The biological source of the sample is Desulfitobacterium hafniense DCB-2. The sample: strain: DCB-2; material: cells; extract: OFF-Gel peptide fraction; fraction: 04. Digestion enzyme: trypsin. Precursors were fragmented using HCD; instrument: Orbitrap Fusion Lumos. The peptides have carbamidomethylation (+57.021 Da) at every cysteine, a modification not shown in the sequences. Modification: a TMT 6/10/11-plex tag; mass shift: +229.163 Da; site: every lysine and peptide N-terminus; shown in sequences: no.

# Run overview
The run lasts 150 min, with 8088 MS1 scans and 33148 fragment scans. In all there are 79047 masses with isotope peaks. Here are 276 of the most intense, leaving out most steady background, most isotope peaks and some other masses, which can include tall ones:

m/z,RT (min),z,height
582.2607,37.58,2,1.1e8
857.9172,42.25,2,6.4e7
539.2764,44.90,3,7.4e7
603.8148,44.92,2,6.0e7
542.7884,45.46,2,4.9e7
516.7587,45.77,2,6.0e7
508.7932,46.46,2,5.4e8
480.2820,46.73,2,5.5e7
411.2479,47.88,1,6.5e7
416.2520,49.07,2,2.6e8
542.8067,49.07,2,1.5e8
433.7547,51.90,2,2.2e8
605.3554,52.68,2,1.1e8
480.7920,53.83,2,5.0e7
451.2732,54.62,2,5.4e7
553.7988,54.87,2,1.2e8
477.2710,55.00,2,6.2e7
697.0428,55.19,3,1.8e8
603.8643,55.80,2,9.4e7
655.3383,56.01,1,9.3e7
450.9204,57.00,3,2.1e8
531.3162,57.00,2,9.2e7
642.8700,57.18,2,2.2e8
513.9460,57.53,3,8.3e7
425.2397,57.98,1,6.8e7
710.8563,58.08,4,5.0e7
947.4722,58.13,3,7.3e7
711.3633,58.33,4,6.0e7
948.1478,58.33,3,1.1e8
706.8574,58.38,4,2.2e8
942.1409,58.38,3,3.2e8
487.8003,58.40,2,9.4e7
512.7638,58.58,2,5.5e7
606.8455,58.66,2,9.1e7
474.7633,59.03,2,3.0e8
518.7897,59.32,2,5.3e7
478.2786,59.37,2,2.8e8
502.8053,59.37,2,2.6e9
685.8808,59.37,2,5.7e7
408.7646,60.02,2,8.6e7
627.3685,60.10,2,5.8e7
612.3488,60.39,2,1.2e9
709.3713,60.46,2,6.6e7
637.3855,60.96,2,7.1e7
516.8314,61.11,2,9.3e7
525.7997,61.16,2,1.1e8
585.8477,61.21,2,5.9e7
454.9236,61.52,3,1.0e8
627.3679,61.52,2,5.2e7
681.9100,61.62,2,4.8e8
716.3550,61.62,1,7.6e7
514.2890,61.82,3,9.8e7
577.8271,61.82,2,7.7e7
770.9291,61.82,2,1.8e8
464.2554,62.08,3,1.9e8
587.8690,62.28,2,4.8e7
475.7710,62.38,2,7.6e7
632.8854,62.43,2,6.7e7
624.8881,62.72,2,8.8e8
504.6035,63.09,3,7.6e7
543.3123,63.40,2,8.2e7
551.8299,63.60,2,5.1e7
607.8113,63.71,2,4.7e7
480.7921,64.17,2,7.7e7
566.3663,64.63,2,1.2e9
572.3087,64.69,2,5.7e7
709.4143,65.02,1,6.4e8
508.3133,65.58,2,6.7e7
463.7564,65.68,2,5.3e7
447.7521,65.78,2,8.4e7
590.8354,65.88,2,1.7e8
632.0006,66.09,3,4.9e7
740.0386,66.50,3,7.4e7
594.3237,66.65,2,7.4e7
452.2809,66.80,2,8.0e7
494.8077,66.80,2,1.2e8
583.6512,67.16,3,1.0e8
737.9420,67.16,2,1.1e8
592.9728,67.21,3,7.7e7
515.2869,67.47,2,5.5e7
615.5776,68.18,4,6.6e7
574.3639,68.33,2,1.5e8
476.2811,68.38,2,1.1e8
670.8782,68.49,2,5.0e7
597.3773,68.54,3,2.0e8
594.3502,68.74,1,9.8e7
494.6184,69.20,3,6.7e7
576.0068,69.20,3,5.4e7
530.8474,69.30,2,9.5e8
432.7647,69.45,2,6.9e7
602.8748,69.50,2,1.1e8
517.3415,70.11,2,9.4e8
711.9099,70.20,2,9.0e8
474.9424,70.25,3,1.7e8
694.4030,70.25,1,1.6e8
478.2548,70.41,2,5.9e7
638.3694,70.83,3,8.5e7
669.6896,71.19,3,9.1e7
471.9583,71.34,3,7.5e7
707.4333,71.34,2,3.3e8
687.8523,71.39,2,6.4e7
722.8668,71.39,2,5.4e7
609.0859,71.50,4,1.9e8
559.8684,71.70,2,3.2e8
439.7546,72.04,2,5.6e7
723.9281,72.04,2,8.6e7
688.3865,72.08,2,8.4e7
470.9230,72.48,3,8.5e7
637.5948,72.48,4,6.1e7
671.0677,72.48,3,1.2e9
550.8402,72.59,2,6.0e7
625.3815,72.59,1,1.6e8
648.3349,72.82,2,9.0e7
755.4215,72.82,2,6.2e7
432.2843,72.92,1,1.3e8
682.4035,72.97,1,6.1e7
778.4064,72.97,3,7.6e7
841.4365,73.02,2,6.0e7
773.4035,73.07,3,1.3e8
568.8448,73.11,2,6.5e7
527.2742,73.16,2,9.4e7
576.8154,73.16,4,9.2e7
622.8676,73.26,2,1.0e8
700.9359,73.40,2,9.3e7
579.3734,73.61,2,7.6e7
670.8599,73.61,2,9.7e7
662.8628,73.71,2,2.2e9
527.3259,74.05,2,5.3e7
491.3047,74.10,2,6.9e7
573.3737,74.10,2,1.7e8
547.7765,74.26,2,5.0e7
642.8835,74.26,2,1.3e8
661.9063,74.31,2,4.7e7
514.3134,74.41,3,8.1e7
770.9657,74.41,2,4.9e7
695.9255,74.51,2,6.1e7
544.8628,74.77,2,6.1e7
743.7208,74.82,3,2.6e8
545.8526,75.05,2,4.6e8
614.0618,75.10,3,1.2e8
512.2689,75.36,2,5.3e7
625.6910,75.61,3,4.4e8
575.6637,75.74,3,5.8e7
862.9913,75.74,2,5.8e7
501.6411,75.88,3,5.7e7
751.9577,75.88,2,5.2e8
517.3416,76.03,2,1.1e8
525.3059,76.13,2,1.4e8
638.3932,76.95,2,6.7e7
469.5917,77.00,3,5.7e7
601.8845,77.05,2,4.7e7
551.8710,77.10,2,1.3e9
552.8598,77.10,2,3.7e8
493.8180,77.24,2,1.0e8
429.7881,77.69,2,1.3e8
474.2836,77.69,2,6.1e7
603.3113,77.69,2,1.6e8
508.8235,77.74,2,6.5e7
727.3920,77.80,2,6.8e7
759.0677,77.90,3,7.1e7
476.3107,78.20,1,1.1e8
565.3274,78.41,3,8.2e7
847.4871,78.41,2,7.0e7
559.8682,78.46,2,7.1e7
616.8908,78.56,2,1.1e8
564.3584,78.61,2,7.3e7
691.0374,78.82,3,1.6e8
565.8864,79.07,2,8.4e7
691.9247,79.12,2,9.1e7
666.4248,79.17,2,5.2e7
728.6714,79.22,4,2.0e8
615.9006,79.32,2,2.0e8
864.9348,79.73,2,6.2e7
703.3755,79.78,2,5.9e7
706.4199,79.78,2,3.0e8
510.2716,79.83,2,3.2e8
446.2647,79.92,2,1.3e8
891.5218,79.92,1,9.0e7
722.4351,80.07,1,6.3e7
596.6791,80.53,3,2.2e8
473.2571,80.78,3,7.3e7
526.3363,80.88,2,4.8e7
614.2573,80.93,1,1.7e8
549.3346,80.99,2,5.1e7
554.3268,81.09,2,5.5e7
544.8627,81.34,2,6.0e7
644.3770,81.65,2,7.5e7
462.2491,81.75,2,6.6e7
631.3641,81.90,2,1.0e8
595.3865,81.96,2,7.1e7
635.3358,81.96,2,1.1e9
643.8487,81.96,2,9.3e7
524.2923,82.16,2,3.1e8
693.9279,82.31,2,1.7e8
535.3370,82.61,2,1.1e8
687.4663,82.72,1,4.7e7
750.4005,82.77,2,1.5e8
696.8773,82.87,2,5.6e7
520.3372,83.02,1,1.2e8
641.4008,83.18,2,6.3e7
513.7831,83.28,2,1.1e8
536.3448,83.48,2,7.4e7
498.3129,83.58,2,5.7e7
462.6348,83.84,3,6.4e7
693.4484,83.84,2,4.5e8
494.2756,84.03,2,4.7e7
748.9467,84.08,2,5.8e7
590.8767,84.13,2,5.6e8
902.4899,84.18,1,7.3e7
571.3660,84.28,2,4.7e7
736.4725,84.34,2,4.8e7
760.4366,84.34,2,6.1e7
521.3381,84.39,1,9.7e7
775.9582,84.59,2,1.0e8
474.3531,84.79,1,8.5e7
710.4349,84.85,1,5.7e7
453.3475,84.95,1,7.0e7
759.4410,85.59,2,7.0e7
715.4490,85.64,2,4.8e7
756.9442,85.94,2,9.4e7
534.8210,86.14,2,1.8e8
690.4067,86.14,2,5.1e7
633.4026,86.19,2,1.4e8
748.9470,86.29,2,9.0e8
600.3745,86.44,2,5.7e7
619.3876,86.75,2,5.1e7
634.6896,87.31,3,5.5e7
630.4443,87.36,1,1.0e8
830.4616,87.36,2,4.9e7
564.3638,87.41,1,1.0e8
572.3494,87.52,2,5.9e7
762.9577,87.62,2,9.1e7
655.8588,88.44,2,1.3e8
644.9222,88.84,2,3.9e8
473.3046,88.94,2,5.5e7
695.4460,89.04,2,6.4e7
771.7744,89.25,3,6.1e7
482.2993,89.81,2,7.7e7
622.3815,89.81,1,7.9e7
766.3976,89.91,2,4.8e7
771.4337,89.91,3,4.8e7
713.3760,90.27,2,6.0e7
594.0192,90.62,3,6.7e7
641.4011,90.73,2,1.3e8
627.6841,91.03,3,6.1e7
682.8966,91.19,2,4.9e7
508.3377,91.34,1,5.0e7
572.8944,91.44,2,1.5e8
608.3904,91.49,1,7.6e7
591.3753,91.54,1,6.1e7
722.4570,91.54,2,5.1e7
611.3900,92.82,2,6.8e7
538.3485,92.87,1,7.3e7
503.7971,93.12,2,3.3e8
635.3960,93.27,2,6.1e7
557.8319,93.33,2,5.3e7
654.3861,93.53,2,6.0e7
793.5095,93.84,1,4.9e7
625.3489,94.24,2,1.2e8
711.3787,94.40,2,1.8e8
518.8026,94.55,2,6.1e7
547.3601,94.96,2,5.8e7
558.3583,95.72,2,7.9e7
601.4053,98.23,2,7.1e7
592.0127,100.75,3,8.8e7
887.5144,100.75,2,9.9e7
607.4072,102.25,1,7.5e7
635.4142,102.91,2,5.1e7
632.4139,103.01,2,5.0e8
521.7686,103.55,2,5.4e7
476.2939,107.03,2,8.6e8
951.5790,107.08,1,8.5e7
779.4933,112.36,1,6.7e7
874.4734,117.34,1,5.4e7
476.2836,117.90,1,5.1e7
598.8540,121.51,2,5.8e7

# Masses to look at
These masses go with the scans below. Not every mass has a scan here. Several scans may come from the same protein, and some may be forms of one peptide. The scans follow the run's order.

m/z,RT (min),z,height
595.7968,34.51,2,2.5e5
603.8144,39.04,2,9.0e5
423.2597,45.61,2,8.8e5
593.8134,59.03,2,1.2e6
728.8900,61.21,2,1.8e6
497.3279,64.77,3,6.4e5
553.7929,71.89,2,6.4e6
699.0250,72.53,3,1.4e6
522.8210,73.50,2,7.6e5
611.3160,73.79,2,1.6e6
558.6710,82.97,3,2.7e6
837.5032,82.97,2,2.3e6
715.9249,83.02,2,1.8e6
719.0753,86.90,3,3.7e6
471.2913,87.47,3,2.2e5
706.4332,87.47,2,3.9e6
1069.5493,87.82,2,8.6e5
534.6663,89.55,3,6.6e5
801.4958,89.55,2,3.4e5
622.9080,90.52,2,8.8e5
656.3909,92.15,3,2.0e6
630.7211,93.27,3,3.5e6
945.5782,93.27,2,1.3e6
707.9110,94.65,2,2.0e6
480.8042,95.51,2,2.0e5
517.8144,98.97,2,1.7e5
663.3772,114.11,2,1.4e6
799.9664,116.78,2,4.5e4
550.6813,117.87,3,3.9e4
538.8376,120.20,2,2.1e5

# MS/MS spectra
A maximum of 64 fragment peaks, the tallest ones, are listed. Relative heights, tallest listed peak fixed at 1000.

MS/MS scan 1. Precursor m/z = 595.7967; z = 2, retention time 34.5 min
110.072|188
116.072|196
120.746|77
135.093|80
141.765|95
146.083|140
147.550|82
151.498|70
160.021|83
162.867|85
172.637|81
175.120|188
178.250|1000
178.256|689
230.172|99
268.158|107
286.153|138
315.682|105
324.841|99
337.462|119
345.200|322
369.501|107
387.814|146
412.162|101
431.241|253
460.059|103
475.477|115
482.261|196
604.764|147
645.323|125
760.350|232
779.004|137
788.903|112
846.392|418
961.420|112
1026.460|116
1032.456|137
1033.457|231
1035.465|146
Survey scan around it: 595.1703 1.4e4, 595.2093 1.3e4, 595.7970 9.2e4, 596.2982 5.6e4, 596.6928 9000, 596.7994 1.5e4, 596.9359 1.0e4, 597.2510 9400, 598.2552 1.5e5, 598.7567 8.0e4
Candidate: DHYDQQR
Est. probability: 0.90
Also possible: none found
Interpreted peaks: {"immonium H": 110.072, "y1": 175.120, "tag ion": 230.172, "y2-NH3": 286.153, "b1": 345.200, "y3": 431.241, "b2": 482.261, "b3": 645.323, "b4": 760.350, "y6": 846.392}

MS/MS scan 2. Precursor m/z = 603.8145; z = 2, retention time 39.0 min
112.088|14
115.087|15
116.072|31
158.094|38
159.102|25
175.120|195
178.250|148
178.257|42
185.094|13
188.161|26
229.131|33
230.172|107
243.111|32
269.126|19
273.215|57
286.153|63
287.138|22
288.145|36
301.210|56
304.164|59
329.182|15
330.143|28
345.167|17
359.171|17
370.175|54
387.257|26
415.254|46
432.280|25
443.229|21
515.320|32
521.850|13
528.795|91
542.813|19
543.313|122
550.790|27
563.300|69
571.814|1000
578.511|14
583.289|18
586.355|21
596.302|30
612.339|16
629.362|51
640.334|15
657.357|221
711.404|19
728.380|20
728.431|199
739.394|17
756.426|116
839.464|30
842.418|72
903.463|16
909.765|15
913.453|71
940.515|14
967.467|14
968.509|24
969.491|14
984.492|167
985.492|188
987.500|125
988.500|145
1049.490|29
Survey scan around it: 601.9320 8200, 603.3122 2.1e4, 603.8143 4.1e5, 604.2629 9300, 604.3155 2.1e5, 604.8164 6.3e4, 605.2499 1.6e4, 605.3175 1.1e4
Candidate: ANQNVM(ox)ER
Est. probability: 0.99
Also possible: none found
Interpreted peaks: {"immonium R-NH3": 112.088, "y1-NH3": 158.094, "y1": 175.120, "tag ion": 230.172, "a1": 273.215, "y2-H2O": 286.153, "y2-NH3": 287.138, "b1": 301.210, "y2": 304.164, "a2": 387.257, "b2": 415.254, "a3": 515.320, "b3": 543.313, "precursor-CH4SO 2+": 571.814, "a4": 629.362, "b4-NH3": 640.334, "b4": 657.357, "a5": 728.431, "b5-NH3": 739.394, "b5": 756.426, "b6-CH4SO": 839.464, "y7-CH4SO": 842.418, "b6": 903.463, "b7-CH4SO": 968.509}

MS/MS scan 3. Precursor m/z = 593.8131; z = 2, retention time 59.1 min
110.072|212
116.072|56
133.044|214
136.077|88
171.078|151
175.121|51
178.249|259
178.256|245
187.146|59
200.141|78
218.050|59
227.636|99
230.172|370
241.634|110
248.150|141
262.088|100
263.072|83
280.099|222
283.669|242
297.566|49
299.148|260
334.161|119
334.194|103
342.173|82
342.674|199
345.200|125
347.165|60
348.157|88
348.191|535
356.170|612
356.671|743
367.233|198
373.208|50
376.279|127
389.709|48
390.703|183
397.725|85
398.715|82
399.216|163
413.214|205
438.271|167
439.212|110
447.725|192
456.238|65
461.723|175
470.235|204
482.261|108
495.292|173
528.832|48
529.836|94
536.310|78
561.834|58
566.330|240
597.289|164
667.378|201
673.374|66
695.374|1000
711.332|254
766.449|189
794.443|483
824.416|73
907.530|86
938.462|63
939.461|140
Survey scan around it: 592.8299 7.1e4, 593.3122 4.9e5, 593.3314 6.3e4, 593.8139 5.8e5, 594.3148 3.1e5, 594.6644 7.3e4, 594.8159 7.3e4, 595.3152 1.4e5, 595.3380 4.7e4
Candidate: HAGAEVICT
Est. probability: 0.99
Also possible: none found
Interpreted peaks: {"immonium H": 110.072, "immonium C(cam)": 133.044, "tag ion": 230.172, "y2-H2O": 262.088, "y2": 280.099, "b4 2+": 283.669, "b5 2+": 348.191, "b1": 367.233, "b6 2+": 397.725, "b2": 438.271, "b3": 495.292, "b4": 566.330, "a5": 667.378, "b5": 695.374, "a6": 766.449, "b6": 794.443, "b7": 907.530}

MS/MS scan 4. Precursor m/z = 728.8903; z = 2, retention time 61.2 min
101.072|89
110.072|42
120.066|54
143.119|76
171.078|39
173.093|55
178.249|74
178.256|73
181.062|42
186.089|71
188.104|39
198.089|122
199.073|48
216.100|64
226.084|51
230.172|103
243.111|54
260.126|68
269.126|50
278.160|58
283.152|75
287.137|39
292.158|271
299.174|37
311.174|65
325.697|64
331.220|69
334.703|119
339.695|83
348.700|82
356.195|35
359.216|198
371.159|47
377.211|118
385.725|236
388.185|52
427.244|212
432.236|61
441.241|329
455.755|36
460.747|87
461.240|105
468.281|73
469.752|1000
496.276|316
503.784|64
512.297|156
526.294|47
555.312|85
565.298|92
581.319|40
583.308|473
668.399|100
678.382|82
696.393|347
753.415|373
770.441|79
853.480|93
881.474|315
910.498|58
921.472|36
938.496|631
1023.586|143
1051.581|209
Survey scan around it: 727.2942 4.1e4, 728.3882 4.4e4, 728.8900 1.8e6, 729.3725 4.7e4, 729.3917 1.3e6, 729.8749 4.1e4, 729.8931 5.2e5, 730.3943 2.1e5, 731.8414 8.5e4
Candidate: EHSLGQGIQSAT
Est. probability: 0.99
Also possible: none found
Interpreted peaks: {"immonium Q": 101.072, "immonium H": 110.072, "y1": 120.066, "y2-H2O": 173.093, "internal GQ": 186.089, "internal QS-CO": 188.104, "internal QS-H2O": 198.089, "internal QS": 216.100, "tag ion": 230.172, "internal GQG": 243.111, "y3-H2O": 260.126, "internal QSA-H2O": 269.126, "internal QSA": 287.137, "internal LGQ": 299.174, "a1": 331.220, "internal LGQG": 356.195, "b1": 359.216, "y4-H2O": 388.185, "b6-H2O 2+": 432.236, "b6 2+": 441.241, "b7-H2O 2+": 460.747, "b7-NH3 2+": 461.240, "a2": 468.281, "b7 2+": 469.752, "b2": 496.276, "b8 2+": 526.294, "a3": 555.312, "b3-H2O": 565.298, "b9-H2O 2+": 581.319, "b3": 583.308, "a4": 668.399, "b4-H2O": 678.382, "b4": 696.393, "b5": 753.415, "a6": 853.480, "b6": 881.474, "a7": 910.498, "b7-NH3": 921.472, "b7": 938.496, "a8": 1023.586, "b8": 1051.581}

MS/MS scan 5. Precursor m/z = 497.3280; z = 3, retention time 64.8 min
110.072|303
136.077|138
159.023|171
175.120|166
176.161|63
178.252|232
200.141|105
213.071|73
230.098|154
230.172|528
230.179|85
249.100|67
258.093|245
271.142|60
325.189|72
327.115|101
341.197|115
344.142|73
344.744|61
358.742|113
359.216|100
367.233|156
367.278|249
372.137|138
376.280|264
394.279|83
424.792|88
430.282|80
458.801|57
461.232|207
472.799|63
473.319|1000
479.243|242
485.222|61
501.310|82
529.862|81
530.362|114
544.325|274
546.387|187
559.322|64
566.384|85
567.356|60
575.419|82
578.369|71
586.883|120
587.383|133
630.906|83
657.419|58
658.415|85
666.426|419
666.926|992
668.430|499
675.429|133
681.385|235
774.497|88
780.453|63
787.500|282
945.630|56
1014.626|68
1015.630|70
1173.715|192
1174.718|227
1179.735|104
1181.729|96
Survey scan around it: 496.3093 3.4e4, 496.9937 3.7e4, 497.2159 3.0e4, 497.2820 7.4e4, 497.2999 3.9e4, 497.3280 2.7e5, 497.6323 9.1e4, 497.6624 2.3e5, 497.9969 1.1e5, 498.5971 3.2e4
Candidate: EKVEGIK
Est. probability: 0.90
Also possible: none found
Interpreted peaks: {"tag ion": 230.172, "b2 2+": 358.742, "b1": 359.216, "y1": 376.280, "b4 2+": 472.799, "b5 2+": 501.310, "y3": 546.387, "y6 2+": 566.384, "y4-H2O": 657.419, "y4": 675.429, "y5": 774.497}

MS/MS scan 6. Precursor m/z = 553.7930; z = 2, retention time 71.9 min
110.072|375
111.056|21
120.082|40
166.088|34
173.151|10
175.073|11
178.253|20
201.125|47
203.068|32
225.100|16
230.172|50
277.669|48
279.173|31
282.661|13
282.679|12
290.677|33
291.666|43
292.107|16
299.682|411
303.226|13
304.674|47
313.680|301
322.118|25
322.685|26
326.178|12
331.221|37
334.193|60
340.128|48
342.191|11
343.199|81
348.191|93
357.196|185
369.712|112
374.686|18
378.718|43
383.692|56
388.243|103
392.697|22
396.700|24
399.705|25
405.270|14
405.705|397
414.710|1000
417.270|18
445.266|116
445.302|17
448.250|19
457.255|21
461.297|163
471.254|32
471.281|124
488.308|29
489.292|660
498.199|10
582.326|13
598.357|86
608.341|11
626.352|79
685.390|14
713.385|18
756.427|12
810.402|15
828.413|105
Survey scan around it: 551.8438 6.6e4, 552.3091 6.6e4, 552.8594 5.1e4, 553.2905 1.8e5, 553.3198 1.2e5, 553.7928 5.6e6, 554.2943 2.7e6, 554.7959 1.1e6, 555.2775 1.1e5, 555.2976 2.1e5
Candidate: TGTHSDLF
Est. probability: 0.99
Also possible: none found
Interpreted peaks: {"immonium H": 110.072, "immonium F": 120.082, "y1": 166.088, "internal SD-CO": 175.073, "internal SD": 203.068, "internal HS": 225.100, "tag ion": 230.172, "y2": 279.173, "a1": 303.226, "b4-H2O 2+": 304.674, "b4 2+": 313.680, "internal HSD-H2O": 322.118, "b1": 331.221, "internal HSD": 340.128, "b5-H2O 2+": 348.191, "b5 2+": 357.196, "b2": 388.243, "b6-H2O 2+": 405.705, "b6 2+": 414.710, "a3": 461.297, "b7 2+": 471.254, "b3-H2O": 471.281, "b3": 489.292, "a4": 598.357, "b4-H2O": 608.341, "b4": 626.352, "a5": 685.390, "b5": 713.385, "b6-H2O": 810.402, "b6": 828.413}

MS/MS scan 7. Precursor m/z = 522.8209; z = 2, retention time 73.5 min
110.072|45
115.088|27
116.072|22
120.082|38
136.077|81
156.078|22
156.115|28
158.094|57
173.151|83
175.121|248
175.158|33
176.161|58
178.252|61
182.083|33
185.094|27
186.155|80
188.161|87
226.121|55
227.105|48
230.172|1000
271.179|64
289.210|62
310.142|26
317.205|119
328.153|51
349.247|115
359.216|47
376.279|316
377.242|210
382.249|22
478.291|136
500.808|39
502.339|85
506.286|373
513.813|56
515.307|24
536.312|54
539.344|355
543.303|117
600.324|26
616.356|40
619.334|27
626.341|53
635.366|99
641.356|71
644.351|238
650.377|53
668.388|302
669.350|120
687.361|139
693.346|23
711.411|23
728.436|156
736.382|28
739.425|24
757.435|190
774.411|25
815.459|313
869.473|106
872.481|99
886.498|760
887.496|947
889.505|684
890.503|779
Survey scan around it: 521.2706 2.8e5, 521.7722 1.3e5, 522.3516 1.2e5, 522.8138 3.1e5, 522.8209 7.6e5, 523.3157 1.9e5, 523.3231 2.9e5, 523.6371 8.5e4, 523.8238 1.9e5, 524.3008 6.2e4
Candidate: SPETLLR
Est. probability: 0.95
Also possible: none found
Interpreted peaks: {"y1-NH3": 158.094, "y1": 175.121, "tag ion": 230.172, "y2-NH3": 271.179, "a1": 289.210, "b1": 317.205, "y4": 502.339, "precursor-H2O 2+": 513.813, "a3": 515.307, "b3": 543.303, "a4": 616.356, "b4-H2O": 626.341, "b4": 644.351, "y6-NH3": 711.411, "y6": 728.436, "b5-H2O": 739.425, "b5": 757.435}

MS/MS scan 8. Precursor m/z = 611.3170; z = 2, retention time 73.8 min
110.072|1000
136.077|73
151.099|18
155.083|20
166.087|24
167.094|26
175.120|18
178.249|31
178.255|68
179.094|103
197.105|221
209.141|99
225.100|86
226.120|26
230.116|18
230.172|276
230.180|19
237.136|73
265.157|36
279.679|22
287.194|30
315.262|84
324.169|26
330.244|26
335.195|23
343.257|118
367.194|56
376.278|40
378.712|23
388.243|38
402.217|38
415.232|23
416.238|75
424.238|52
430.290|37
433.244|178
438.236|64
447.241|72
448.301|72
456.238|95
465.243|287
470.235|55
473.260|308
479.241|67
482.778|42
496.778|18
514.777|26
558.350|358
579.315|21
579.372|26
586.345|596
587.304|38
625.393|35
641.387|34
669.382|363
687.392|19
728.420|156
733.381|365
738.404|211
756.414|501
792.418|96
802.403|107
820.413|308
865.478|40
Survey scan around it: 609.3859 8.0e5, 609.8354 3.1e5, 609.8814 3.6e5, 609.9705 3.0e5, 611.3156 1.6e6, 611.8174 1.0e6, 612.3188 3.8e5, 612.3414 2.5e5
Candidate: GEGIM(ox)SHVF
Est. probability: 0.99
Also possible: none found
Interpreted peaks: {"immonium H": 110.072, "y1": 166.087, "internal SH-CO": 197.105, "internal HV-CO": 209.141, "internal SH": 225.100, "tag ion": 230.172, "internal HV": 237.136, "y2": 265.157, "b1": 287.194, "internal SHV": 324.169, "a2": 388.243, "y3": 402.217, "b2": 416.238, "b7-H2O 2+": 470.235, "b3": 473.260, "b7 2+": 479.241, "a4": 558.350, "precursor-CH4SO 2+": 579.315, "b4": 586.345, "b5-CH4SO": 669.382, "b5": 733.381, "b6-CH4SO": 756.414, "a6": 792.418, "b6-H2O": 802.403, "b6": 820.413}

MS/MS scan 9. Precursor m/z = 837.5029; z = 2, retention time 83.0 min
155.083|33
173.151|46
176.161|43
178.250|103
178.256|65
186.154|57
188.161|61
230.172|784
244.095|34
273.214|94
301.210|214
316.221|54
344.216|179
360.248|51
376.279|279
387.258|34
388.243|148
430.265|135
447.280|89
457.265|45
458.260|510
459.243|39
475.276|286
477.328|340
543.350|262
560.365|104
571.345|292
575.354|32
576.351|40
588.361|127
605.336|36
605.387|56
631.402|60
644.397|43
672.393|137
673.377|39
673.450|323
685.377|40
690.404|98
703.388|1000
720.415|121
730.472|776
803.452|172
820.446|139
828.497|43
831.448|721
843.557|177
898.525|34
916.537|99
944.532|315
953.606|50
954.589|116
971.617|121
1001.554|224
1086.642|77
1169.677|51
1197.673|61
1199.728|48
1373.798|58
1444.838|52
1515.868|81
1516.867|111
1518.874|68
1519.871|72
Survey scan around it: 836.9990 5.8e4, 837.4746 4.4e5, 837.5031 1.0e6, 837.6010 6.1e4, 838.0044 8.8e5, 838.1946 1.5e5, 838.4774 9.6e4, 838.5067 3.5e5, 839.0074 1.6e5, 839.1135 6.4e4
Candidate: ASSLDQIGPVTK
Est. probability: 0.99
Also possible: none found
Interpreted peaks: {"internal GP": 155.083, "tag ion": 230.172, "internal DQ": 244.095, "a1": 273.214, "b1": 301.210, "a2": 360.248, "y1": 376.279, "b2": 388.243, "a3": 447.280, "b3-H2O": 457.265, "b3": 475.276, "y2": 477.328, "a4": 560.365, "b4": 588.361, "y4": 673.450, "b5-H2O": 685.377, "b5": 703.388, "y5": 730.472, "a6": 803.452, "precursor-H2O 2+": 828.497, "b6": 831.448, "y6": 843.557, "a7": 916.537, "b7": 944.532, "y7-H2O": 953.606, "y7-NH3": 954.589, "y7": 971.617, "b8": 1001.554, "y8": 1086.642, "a10": 1169.677, "b10": 1197.673, "y9": 1199.728, "y11": 1373.798}

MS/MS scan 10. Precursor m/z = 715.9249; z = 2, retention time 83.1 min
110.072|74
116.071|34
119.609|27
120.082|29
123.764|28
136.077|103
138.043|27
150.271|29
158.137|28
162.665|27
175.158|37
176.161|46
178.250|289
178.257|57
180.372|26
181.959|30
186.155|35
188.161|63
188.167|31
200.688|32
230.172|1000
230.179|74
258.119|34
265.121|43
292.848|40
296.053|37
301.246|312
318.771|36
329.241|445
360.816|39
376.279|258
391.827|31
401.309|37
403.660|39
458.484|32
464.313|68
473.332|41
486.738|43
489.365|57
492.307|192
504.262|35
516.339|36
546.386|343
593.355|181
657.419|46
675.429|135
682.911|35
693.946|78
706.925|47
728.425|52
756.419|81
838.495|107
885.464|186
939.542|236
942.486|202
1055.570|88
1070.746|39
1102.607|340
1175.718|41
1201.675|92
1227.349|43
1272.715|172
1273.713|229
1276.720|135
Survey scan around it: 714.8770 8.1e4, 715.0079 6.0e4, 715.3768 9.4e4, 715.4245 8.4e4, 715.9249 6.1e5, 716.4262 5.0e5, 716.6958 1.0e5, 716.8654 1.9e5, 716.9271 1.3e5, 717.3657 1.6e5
Candidate: VYTYEGLK
Est. probability: 0.99
Also possible: none found
Interpreted peaks: {"immonium Y": 136.077, "tag ion": 230.172, "internal YT": 265.121, "a1": 301.246, "b1": 329.241, "y1": 376.279, "a2": 464.313, "y2": 489.365, "b2": 492.307, "y3": 546.386, "b3": 593.355, "y4-H2O": 657.419, "y4": 675.429, "precursor-H2O 2+": 706.925, "a4": 728.425, "b4": 756.419, "y5": 838.495, "b5": 885.464, "y6": 939.542, "b6": 942.486, "b7": 1055.570, "y7": 1102.607}

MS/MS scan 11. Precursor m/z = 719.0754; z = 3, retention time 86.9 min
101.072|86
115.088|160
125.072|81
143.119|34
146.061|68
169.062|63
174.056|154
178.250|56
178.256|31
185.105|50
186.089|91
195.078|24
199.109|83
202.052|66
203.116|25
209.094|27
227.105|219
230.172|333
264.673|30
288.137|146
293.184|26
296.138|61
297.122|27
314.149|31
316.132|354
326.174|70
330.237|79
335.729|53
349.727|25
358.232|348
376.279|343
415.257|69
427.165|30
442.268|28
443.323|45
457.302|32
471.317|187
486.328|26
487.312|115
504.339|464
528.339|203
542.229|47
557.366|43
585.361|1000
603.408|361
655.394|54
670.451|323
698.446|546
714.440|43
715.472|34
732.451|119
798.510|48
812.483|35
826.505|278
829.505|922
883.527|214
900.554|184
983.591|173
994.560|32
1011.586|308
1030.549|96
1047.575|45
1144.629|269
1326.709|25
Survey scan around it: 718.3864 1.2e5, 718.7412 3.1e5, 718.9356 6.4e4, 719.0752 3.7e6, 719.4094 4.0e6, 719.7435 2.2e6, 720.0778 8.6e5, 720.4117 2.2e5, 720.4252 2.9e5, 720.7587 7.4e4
Candidate: QLGGIQGQPW(diox)PEVQK
Est. probability: 0.90
Also possible: none found
Interpreted peaks: {"immonium Q": 101.072, "internal QG": 186.089, "internal PE-CO": 199.109, "internal PE-H2O": 209.094, "internal PE": 227.105, "tag ion": 230.172, "internal PW(diox)-CO": 288.137, "internal QGQ": 314.149, "internal PW(diox)": 316.132, "internal PEV": 326.174, "a1": 330.237, "b1": 358.232, "y1": 376.279, "y5 2+": 415.257, "a2": 443.323, "b2": 471.317, "y2-H2O": 486.328, "y2-NH3": 487.312, "y2": 504.339, "b3": 528.339, "internal PW(diox)PE": 542.229, "a4": 557.366, "b4": 585.361, "y3": 603.408, "a5": 670.451, "b5": 698.446, "y4-H2O": 714.440, "y4": 732.451, "a6": 798.510, "y5-NH3": 812.483, "b6": 826.505, "y5": 829.505, "b7": 883.527, "a8": 983.591, "b8-NH3": 994.560, "b8": 1011.586, "y6-NH3": 1030.549, "y6": 1047.575, "y7": 1144.629, "b10": 1326.709}

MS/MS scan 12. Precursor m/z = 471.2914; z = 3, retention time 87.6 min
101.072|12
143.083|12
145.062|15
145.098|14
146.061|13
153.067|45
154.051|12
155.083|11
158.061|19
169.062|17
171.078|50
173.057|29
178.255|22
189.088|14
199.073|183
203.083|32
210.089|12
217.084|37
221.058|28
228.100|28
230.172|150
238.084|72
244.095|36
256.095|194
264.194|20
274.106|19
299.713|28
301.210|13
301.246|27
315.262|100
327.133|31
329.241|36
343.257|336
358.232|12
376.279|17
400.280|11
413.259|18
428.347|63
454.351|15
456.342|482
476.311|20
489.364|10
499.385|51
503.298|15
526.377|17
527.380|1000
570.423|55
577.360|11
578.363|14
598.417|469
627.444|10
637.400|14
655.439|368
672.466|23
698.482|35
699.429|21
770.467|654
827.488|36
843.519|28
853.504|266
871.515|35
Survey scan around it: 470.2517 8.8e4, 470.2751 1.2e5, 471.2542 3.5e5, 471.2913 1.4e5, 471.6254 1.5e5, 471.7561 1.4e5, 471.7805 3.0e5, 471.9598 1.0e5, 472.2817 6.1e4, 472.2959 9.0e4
Candidate: ILQDPIVTQR
Est. probability: 0.90
Also possible: none found
Interpreted peaks: {"immonium Q": 101.072, "tag ion": 230.172, "a1": 315.262, "b1": 343.257, "a2": 428.347, "b2": 456.342, "y4": 503.298, "b4": 699.429}

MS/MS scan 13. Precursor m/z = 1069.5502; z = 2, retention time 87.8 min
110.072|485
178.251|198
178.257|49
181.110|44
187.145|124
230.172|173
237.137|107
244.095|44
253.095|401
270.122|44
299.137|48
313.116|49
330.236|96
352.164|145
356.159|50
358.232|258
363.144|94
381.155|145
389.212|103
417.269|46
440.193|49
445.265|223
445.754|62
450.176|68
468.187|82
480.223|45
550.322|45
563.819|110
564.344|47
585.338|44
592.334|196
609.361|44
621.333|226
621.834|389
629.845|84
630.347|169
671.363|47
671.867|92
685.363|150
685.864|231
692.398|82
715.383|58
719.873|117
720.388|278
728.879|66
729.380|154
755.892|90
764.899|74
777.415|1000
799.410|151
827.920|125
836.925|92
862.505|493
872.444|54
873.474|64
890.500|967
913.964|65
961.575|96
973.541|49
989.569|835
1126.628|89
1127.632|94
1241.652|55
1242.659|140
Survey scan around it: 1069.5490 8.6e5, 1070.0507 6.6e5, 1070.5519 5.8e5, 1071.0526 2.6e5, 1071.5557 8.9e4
Candidate: QSFQGIVHDQSASGATLY
Est. probability: 0.99
Also possible: none found
Interpreted peaks: {"immonium H": 110.072, "tag ion": 230.172, "internal VH": 237.137, "internal DQ": 244.095, "internal HD": 253.095, "a1": 330.236, "internal VHD": 352.164, "b1": 358.232, "internal HDQ": 381.155, "a2": 417.269, "b2": 445.265, "internal HDQS": 468.187, "internal VHDQ": 480.223, "a3": 564.344, "b3": 592.334, "b9 2+": 621.333, "b10 2+": 685.363, "b10 2+ M+1": 685.864, "a4": 692.398, "b11-H2O 2+": 719.873, "b4": 720.388, "b11 2+": 728.879, "b5": 777.415, "a6": 862.505, "b6-NH3": 873.474, "b6": 890.500, "a7": 961.575, "b7": 989.569, "b8": 1126.628, "b8 M+1": 1127.632, "b9": 1241.652}

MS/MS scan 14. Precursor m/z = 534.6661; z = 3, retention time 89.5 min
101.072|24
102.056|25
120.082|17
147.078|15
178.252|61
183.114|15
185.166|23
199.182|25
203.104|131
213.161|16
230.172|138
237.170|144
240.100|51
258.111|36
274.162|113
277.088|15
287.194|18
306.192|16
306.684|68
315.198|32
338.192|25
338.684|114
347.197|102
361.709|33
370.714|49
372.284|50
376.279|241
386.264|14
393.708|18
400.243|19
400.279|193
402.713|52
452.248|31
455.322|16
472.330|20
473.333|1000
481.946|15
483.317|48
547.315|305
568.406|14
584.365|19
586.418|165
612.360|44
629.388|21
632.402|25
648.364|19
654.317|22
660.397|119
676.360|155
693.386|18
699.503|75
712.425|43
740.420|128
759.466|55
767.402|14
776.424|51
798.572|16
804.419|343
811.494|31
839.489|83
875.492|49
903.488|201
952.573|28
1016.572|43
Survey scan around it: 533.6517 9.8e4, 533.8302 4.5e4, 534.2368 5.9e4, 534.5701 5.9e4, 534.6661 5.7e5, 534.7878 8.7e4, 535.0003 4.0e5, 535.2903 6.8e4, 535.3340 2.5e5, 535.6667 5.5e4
Candidate: GIM(ox)EQVILPK
Est. probability: 0.99
Also possible: none found
Interpreted peaks: {"immonium Q": 101.072, "immonium E": 102.056, "internal VI-CO": 185.166, "internal VI": 213.161, "tag ion": 230.172, "y2 2+": 237.170, "internal EQ-H2O": 240.100, "internal EQ": 258.111, "internal M(ox)E": 277.088, "b1": 287.194, "a2": 372.284, "y1": 376.279, "b2": 400.279, "y2-H2O": 455.322, "y2": 473.333, "b3-CH4SO": 483.317, "b3": 547.315, "y3-H2O": 568.406, "y3": 586.418, "b4-CH4SO": 612.360, "a4": 648.364, "b4": 676.360, "y4": 699.503, "b5-CH4SO": 740.420, "a5": 776.424, "y5": 798.572, "b5": 804.419, "b6-CH4SO": 839.489, "a6": 875.492, "b6": 903.488, "b7-CH4SO": 952.573, "b7": 1016.572}

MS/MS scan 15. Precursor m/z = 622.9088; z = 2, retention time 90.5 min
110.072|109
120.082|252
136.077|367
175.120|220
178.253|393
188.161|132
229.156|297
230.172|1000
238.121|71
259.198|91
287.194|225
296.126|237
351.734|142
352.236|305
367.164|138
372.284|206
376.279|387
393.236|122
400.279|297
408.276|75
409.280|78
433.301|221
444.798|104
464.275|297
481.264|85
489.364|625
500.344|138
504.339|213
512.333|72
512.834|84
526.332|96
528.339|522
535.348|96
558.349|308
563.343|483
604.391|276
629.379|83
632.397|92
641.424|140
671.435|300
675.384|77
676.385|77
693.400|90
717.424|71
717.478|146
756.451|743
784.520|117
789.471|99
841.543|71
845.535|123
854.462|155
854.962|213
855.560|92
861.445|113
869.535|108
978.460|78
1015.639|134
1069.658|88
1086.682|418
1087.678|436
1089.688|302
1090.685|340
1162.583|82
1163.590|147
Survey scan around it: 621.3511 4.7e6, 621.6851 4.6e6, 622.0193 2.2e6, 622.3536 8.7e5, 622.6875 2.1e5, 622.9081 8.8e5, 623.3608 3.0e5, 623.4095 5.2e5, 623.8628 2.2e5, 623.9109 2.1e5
Candidate: GLQIDLK
Est. probability: 0.90
Also possible: none found
Interpreted peaks: {"tag ion": 230.172, "a1": 259.198, "b1": 287.194, "a2": 372.284, "y1": 376.279, "b2": 400.279, "y2": 489.364, "a3": 500.344, "b3": 528.339, "y3": 604.391, "b4": 641.424, "y4": 717.478, "b5": 756.451, "a6": 841.543, "y5": 845.535, "b6": 869.535}

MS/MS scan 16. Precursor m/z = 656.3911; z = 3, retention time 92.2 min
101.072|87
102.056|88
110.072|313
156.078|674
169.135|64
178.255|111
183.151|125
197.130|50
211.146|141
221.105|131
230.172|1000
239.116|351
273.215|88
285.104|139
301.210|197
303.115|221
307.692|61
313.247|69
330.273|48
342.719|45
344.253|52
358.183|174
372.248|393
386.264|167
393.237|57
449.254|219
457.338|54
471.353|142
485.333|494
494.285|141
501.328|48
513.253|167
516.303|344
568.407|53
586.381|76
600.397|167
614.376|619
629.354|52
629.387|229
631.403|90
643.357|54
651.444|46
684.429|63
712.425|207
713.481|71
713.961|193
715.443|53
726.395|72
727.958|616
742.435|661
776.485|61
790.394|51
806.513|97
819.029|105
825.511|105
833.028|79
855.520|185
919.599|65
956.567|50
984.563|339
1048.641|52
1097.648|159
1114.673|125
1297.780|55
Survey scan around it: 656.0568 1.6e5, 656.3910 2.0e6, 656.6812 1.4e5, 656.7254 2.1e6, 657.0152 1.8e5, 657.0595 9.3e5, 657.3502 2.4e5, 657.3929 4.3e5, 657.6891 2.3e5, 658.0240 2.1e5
Candidate: AALEQLELKPIM(ox)H
Est. probability: 0.99
Also possible: none found
Interpreted peaks: {"immonium Q": 101.072, "immonium E": 102.056, "immonium H": 110.072, "y1": 156.078, "internal PI-CO": 183.151, "internal PI": 211.146, "tag ion": 230.172, "y2-CH4SO": 239.116, "a1": 273.215, "y2-H2O": 285.104, "b1": 301.210, "y2": 303.115, "a2": 344.253, "internal PIM(ox)": 358.183, "b2": 372.248, "y4-CH4SO": 449.254, "a3": 457.338, "internal LK": 471.353, "b3": 485.333, "y4": 513.253, "internal LKP": 568.407, "a4": 586.381, "internal ELK": 600.397, "b4": 614.376, "internal LELK": 713.481, "internal KPIM(ox)": 715.443, "b9 2+": 727.958, "b5": 742.435, "b10 2+": 776.485, "y5-CH4SO": 806.513, "b11 2+": 833.028, "b6": 855.520, "y6-CH4SO": 919.599, "a7": 956.567, "b7": 984.563, "y7-CH4SO": 1048.641, "b8": 1097.648}

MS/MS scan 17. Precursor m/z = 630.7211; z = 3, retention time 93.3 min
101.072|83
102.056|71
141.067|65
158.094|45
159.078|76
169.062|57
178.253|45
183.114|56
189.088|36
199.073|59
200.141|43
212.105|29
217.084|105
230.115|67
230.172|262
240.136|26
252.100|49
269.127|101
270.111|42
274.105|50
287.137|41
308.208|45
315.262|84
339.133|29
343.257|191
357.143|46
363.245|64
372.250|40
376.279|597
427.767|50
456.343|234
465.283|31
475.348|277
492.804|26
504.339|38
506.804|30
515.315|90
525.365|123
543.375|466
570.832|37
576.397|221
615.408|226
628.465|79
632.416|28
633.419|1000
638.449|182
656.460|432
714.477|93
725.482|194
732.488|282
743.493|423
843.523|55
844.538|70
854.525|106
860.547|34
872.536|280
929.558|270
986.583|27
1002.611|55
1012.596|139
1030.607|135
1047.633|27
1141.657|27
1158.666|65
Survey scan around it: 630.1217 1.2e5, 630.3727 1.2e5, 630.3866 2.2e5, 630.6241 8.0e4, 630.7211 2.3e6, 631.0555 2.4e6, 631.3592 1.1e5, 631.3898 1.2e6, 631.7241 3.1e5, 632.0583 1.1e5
Candidate: IISISEGTQVGTVK
Est. probability: 0.99
Also possible: none found
Interpreted peaks: {"immonium Q": 101.072, "immonium E": 102.056, "internal GT-H2O": 141.067, "internal GT": 159.078, "internal SE-CO": 189.088, "internal SE-H2O": 199.073, "internal TQ-H2O": 212.105, "internal SE": 217.084, "internal TQ": 230.115, "tag ion": 230.172, "internal GTQ-H2O": 269.127, "internal SEG": 274.105, "internal GTQ": 287.137, "y4-H2O 2+": 308.208, "a1": 315.262, "b1": 343.257, "y1": 376.279, "b2": 456.343, "y2": 475.348, "b3-H2O": 525.365, "b3": 543.375, "y3": 576.397, "y4-H2O": 615.408, "a4": 628.465, "y4": 633.419, "b4-H2O": 638.449, "b4": 656.460, "y5-H2O": 714.477, "b5-H2O": 725.482, "y5": 732.488, "b5": 743.493, "y6-NH3": 843.523, "a6": 844.538, "b6-H2O": 854.525, "y6": 860.547, "b6": 872.536, "b7": 929.558, "a8": 1002.611, "b8-H2O": 1012.596, "b8": 1030.607, "b9": 1158.666}

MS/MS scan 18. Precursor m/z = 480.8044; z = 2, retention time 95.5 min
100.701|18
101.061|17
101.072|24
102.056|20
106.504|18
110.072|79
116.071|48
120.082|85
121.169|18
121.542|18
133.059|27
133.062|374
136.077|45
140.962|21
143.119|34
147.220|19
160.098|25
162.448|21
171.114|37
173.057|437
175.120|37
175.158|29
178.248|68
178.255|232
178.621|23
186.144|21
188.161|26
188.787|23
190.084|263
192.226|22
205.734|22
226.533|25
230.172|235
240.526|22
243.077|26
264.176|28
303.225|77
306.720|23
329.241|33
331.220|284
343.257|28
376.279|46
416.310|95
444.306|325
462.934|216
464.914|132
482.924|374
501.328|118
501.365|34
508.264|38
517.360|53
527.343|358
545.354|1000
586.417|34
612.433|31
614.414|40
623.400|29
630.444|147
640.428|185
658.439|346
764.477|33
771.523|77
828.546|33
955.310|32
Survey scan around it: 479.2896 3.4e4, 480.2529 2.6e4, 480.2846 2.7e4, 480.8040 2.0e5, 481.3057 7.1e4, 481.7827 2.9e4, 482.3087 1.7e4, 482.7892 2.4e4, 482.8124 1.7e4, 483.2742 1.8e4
Candidate: TITILGN
Est. probability: 0.98
Also possible: none found
Interpreted peaks: {"y1": 133.062, "internal LG-CO": 143.119, "internal LG": 171.114, "y2-NH3": 173.057, "y2": 190.084, "tag ion": 230.172, "a1": 303.225, "b1": 331.220, "a2": 416.310, "b2": 444.306, "a3": 517.360, "b3-H2O": 527.343, "b3": 545.354, "a4": 630.444, "b4-H2O": 640.428, "b4": 658.439, "b5": 771.523, "b6": 828.546}

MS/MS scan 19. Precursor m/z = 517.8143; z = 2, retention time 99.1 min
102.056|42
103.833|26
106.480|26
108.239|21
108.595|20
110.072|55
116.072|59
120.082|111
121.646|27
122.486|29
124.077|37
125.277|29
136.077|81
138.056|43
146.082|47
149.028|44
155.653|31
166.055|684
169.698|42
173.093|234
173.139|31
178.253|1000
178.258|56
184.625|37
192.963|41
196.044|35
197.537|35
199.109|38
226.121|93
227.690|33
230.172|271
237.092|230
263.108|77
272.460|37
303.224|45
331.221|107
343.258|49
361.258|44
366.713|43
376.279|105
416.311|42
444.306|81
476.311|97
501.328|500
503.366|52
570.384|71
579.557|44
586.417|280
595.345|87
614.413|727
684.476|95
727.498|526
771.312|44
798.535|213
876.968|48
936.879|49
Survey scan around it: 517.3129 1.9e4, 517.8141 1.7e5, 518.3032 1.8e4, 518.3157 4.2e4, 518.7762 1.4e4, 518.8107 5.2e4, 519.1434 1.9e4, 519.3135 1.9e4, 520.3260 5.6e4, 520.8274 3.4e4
Candidate: TIGLLAAM(ox)
Est. probability: 0.99
Also possible: none found
Interpreted peaks: {"y1-CH4SO": 102.056, "y1": 166.055, "y2-CH4SO": 173.093, "tag ion": 230.172, "y2": 237.092, "a1": 303.224, "b1": 331.221, "a2": 416.311, "b2": 444.306, "b3": 501.328, "a4": 586.417, "b4": 614.413, "b5": 727.498, "b6": 798.535}

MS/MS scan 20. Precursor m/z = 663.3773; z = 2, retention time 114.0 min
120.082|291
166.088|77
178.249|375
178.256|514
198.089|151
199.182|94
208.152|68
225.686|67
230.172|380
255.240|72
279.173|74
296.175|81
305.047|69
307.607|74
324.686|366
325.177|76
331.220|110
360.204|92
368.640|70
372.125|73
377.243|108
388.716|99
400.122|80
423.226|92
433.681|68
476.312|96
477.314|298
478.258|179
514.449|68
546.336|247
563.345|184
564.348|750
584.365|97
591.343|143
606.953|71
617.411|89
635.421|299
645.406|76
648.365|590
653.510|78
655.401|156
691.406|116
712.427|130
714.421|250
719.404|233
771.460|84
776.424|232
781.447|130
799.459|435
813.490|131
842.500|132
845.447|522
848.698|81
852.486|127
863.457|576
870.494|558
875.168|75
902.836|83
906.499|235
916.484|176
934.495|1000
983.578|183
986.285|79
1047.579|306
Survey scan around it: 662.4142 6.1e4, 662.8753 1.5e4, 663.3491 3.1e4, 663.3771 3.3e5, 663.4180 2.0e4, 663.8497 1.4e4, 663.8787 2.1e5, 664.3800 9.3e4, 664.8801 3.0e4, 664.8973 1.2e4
Candidate: TM(ox)LGAGSALIF
Est. probability: 0.99
Also possible: none found
Interpreted peaks: {"immonium F": 120.082, "y1": 166.088, "tag ion": 230.172, "y2": 279.173, "b1": 331.220, "b2": 478.258, "a3": 563.345, "b4-CH4SO": 584.365, "b3": 591.343, "b4": 648.365, "b5-CH4SO": 655.401, "a5": 691.406, "b6-CH4SO": 712.427, "b5": 719.404, "b6": 776.424, "b7-CH4SO": 799.459, "b7-H2O": 845.447, "b7": 863.457, "b8-CH4SO": 870.494, "a8": 906.499, "b8-H2O": 916.484, "b8": 934.495, "b9-CH4SO": 983.578, "b9": 1047.579}

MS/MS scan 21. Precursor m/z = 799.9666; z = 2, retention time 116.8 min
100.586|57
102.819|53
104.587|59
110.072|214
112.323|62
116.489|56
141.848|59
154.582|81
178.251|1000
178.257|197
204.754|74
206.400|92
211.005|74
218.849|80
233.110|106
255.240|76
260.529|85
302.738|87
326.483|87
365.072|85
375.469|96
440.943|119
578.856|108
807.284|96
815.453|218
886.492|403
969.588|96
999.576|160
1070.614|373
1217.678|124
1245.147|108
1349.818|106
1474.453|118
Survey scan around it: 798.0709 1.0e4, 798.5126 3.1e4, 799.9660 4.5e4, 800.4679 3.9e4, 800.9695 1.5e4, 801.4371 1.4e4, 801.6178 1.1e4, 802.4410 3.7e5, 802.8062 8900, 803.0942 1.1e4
Candidate: LGEGTGAAIAFHLL
Est. probability: 0.75
Also possible: none found
Interpreted peaks: {"immonium H": 110.072, "b7": 815.453, "b8": 886.492, "b9": 999.576, "b10": 1070.614, "b11": 1217.678}

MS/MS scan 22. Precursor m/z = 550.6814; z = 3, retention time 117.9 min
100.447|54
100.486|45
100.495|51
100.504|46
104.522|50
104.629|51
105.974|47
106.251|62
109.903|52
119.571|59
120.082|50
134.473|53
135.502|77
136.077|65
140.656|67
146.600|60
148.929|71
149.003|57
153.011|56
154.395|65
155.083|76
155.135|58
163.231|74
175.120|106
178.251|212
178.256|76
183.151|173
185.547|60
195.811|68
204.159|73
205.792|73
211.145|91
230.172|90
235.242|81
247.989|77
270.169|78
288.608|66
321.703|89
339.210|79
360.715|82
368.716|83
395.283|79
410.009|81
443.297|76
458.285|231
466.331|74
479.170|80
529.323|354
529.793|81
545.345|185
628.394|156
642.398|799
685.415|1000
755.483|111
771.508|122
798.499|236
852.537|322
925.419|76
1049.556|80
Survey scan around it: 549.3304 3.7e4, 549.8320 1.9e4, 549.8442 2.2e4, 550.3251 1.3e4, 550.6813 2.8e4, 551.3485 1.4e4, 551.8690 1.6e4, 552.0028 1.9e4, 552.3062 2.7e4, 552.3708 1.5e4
Candidate: LDAVGLPLPGVTLR
Est. probability: 0.99
Also possible: none found
Interpreted peaks: {"internal PG": 155.083, "y1": 175.120, "internal LP-CO": 183.151, "internal LP": 211.145, "tag ion": 230.172, "y6 2+": 321.703, "b2": 458.285, "b3": 529.323, "y5": 545.345, "b4": 628.394, "y6": 642.398, "b5": 685.415, "y7": 755.483, "b6": 798.499, "y8": 852.537}

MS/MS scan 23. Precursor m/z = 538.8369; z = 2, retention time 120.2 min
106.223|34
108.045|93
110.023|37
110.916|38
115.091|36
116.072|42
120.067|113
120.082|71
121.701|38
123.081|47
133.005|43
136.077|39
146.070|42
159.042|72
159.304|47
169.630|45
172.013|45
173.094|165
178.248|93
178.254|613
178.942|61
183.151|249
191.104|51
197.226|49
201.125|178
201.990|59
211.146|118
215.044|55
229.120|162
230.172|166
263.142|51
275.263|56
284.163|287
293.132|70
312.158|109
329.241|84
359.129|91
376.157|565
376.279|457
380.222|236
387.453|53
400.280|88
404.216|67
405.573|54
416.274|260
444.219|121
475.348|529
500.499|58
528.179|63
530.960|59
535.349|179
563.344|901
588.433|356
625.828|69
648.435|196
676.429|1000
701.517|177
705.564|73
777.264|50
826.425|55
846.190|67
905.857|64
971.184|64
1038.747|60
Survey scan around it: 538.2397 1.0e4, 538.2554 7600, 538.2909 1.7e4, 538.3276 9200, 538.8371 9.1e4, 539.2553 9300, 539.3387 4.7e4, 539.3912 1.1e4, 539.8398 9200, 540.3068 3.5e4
Candidate: VSFLPLAT
Est. probability: 0.98
Also possible: none found
Interpreted peaks: {"y1": 120.067, "immonium F": 120.082, "y2-H2O": 173.094, "y2": 191.104, "tag ion": 230.172, "b1": 329.241, "b2": 416.274, "a3": 535.349, "b3": 563.344, "a4": 648.435, "b4": 676.429}

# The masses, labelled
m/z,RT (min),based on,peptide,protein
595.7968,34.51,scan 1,DHYDQQR,cmk
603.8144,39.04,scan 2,ANQNVM(ox)ER,bipA
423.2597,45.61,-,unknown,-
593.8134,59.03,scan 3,HAGAEVICT,cobT
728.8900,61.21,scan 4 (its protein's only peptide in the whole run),EHSLGQGIQSAT,Metal dependent phosphohydrolase (B8G0P3) (rests on one peptide)
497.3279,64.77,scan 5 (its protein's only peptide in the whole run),EKVEGIK,Protein O-D-mannosyltransferase (B8FXR3) (rests on one peptide)
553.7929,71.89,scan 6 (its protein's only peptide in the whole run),TGTHSDLF,"Addiction module toxin, RelE/StbE family (B8FQD0) (rests on one peptide)"
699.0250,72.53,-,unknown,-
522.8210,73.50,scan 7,SPETLLR,Radical SAM domain protein (B8FUS6)
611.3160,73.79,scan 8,GEGIM(ox)SHVF,bipA
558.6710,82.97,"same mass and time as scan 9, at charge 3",ASSLDQIGPVTK,gatA
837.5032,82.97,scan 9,ASSLDQIGPVTK,gatA
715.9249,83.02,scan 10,VYTYEGLK,bipA
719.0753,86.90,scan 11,QLGGIQGQPW(diox)PEVQK,cobT
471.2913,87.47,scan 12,ILQDPIVTQR,mutS2
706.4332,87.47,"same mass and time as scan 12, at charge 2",ILQDPIVTQR,mutS2
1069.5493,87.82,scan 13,QSFQGIVHDQSASGATLY,mutS2
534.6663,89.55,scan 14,GIM(ox)EQVILPK,mutS2
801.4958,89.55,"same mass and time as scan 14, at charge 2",GIM(ox)EQVILPK,mutS2
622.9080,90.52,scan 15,GLQIDLK,Radical SAM domain protein (B8FUS6)
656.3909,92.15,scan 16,AALEQLELKPIM(ox)H,cobT
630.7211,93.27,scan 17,IISISEGTQVGTVK,PRC-barrel domain-containing protein (B8G023)
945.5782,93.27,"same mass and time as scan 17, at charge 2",IISISEGTQVGTVK,PRC-barrel domain-containing protein (B8G023)
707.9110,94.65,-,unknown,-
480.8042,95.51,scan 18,TITILGN,Methyltransferase type 12 (B8FVR5)
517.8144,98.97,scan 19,TIGLLAAM(ox),mutS2
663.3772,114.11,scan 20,TM(ox)LGAGSALIF,L-lactate permease (B8G2Q8)
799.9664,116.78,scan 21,LGEGTGAAIAFHLL (uncertain),"cobT, if the peptide is right"
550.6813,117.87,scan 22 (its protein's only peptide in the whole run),LDAVGLPLPGVTLR,menE (rests on one peptide)
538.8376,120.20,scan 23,VSFLPLAT,L-lactate permease (B8G2Q8)

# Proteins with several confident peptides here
- Scans 2, 8 and 10: 3 peptides of Large ribosomal subunit assembly factor BipA (bipA, B8FWE0). These scans cover residues 35-42, 255-262 and 462-470 of its 610 residues.
- Scans 3, 11 and 16: 3 peptides of Nicotinate-nucleotide--dimethylbenzimidazole phosphoribosyltransferase (cobT, B8G2F3). These scans cover residues 63-77, 122-130 and 316-328 of its 368 residues. Scan 21 may belong here too.
- Scans 7 and 15: 2 peptides of Radical SAM domain protein (Dhaf_4341, B8FUS6). These scans cover residues 294-300 and 611-617 of its 618 residues.
- Scans 12, 13, 14 and 19: 4 peptides of Endonuclease MutS2 (mutS2, B8G0M9). These scans cover residues 120-129, 183-192, 206-223 and 345-352 of its 789 residues.
- Scans 20 and 23: 2 peptides of L-lactate permease (Dhaf_3390, B8G2Q8). These scans cover residues 340-347 and 406-416 of its 601 residues.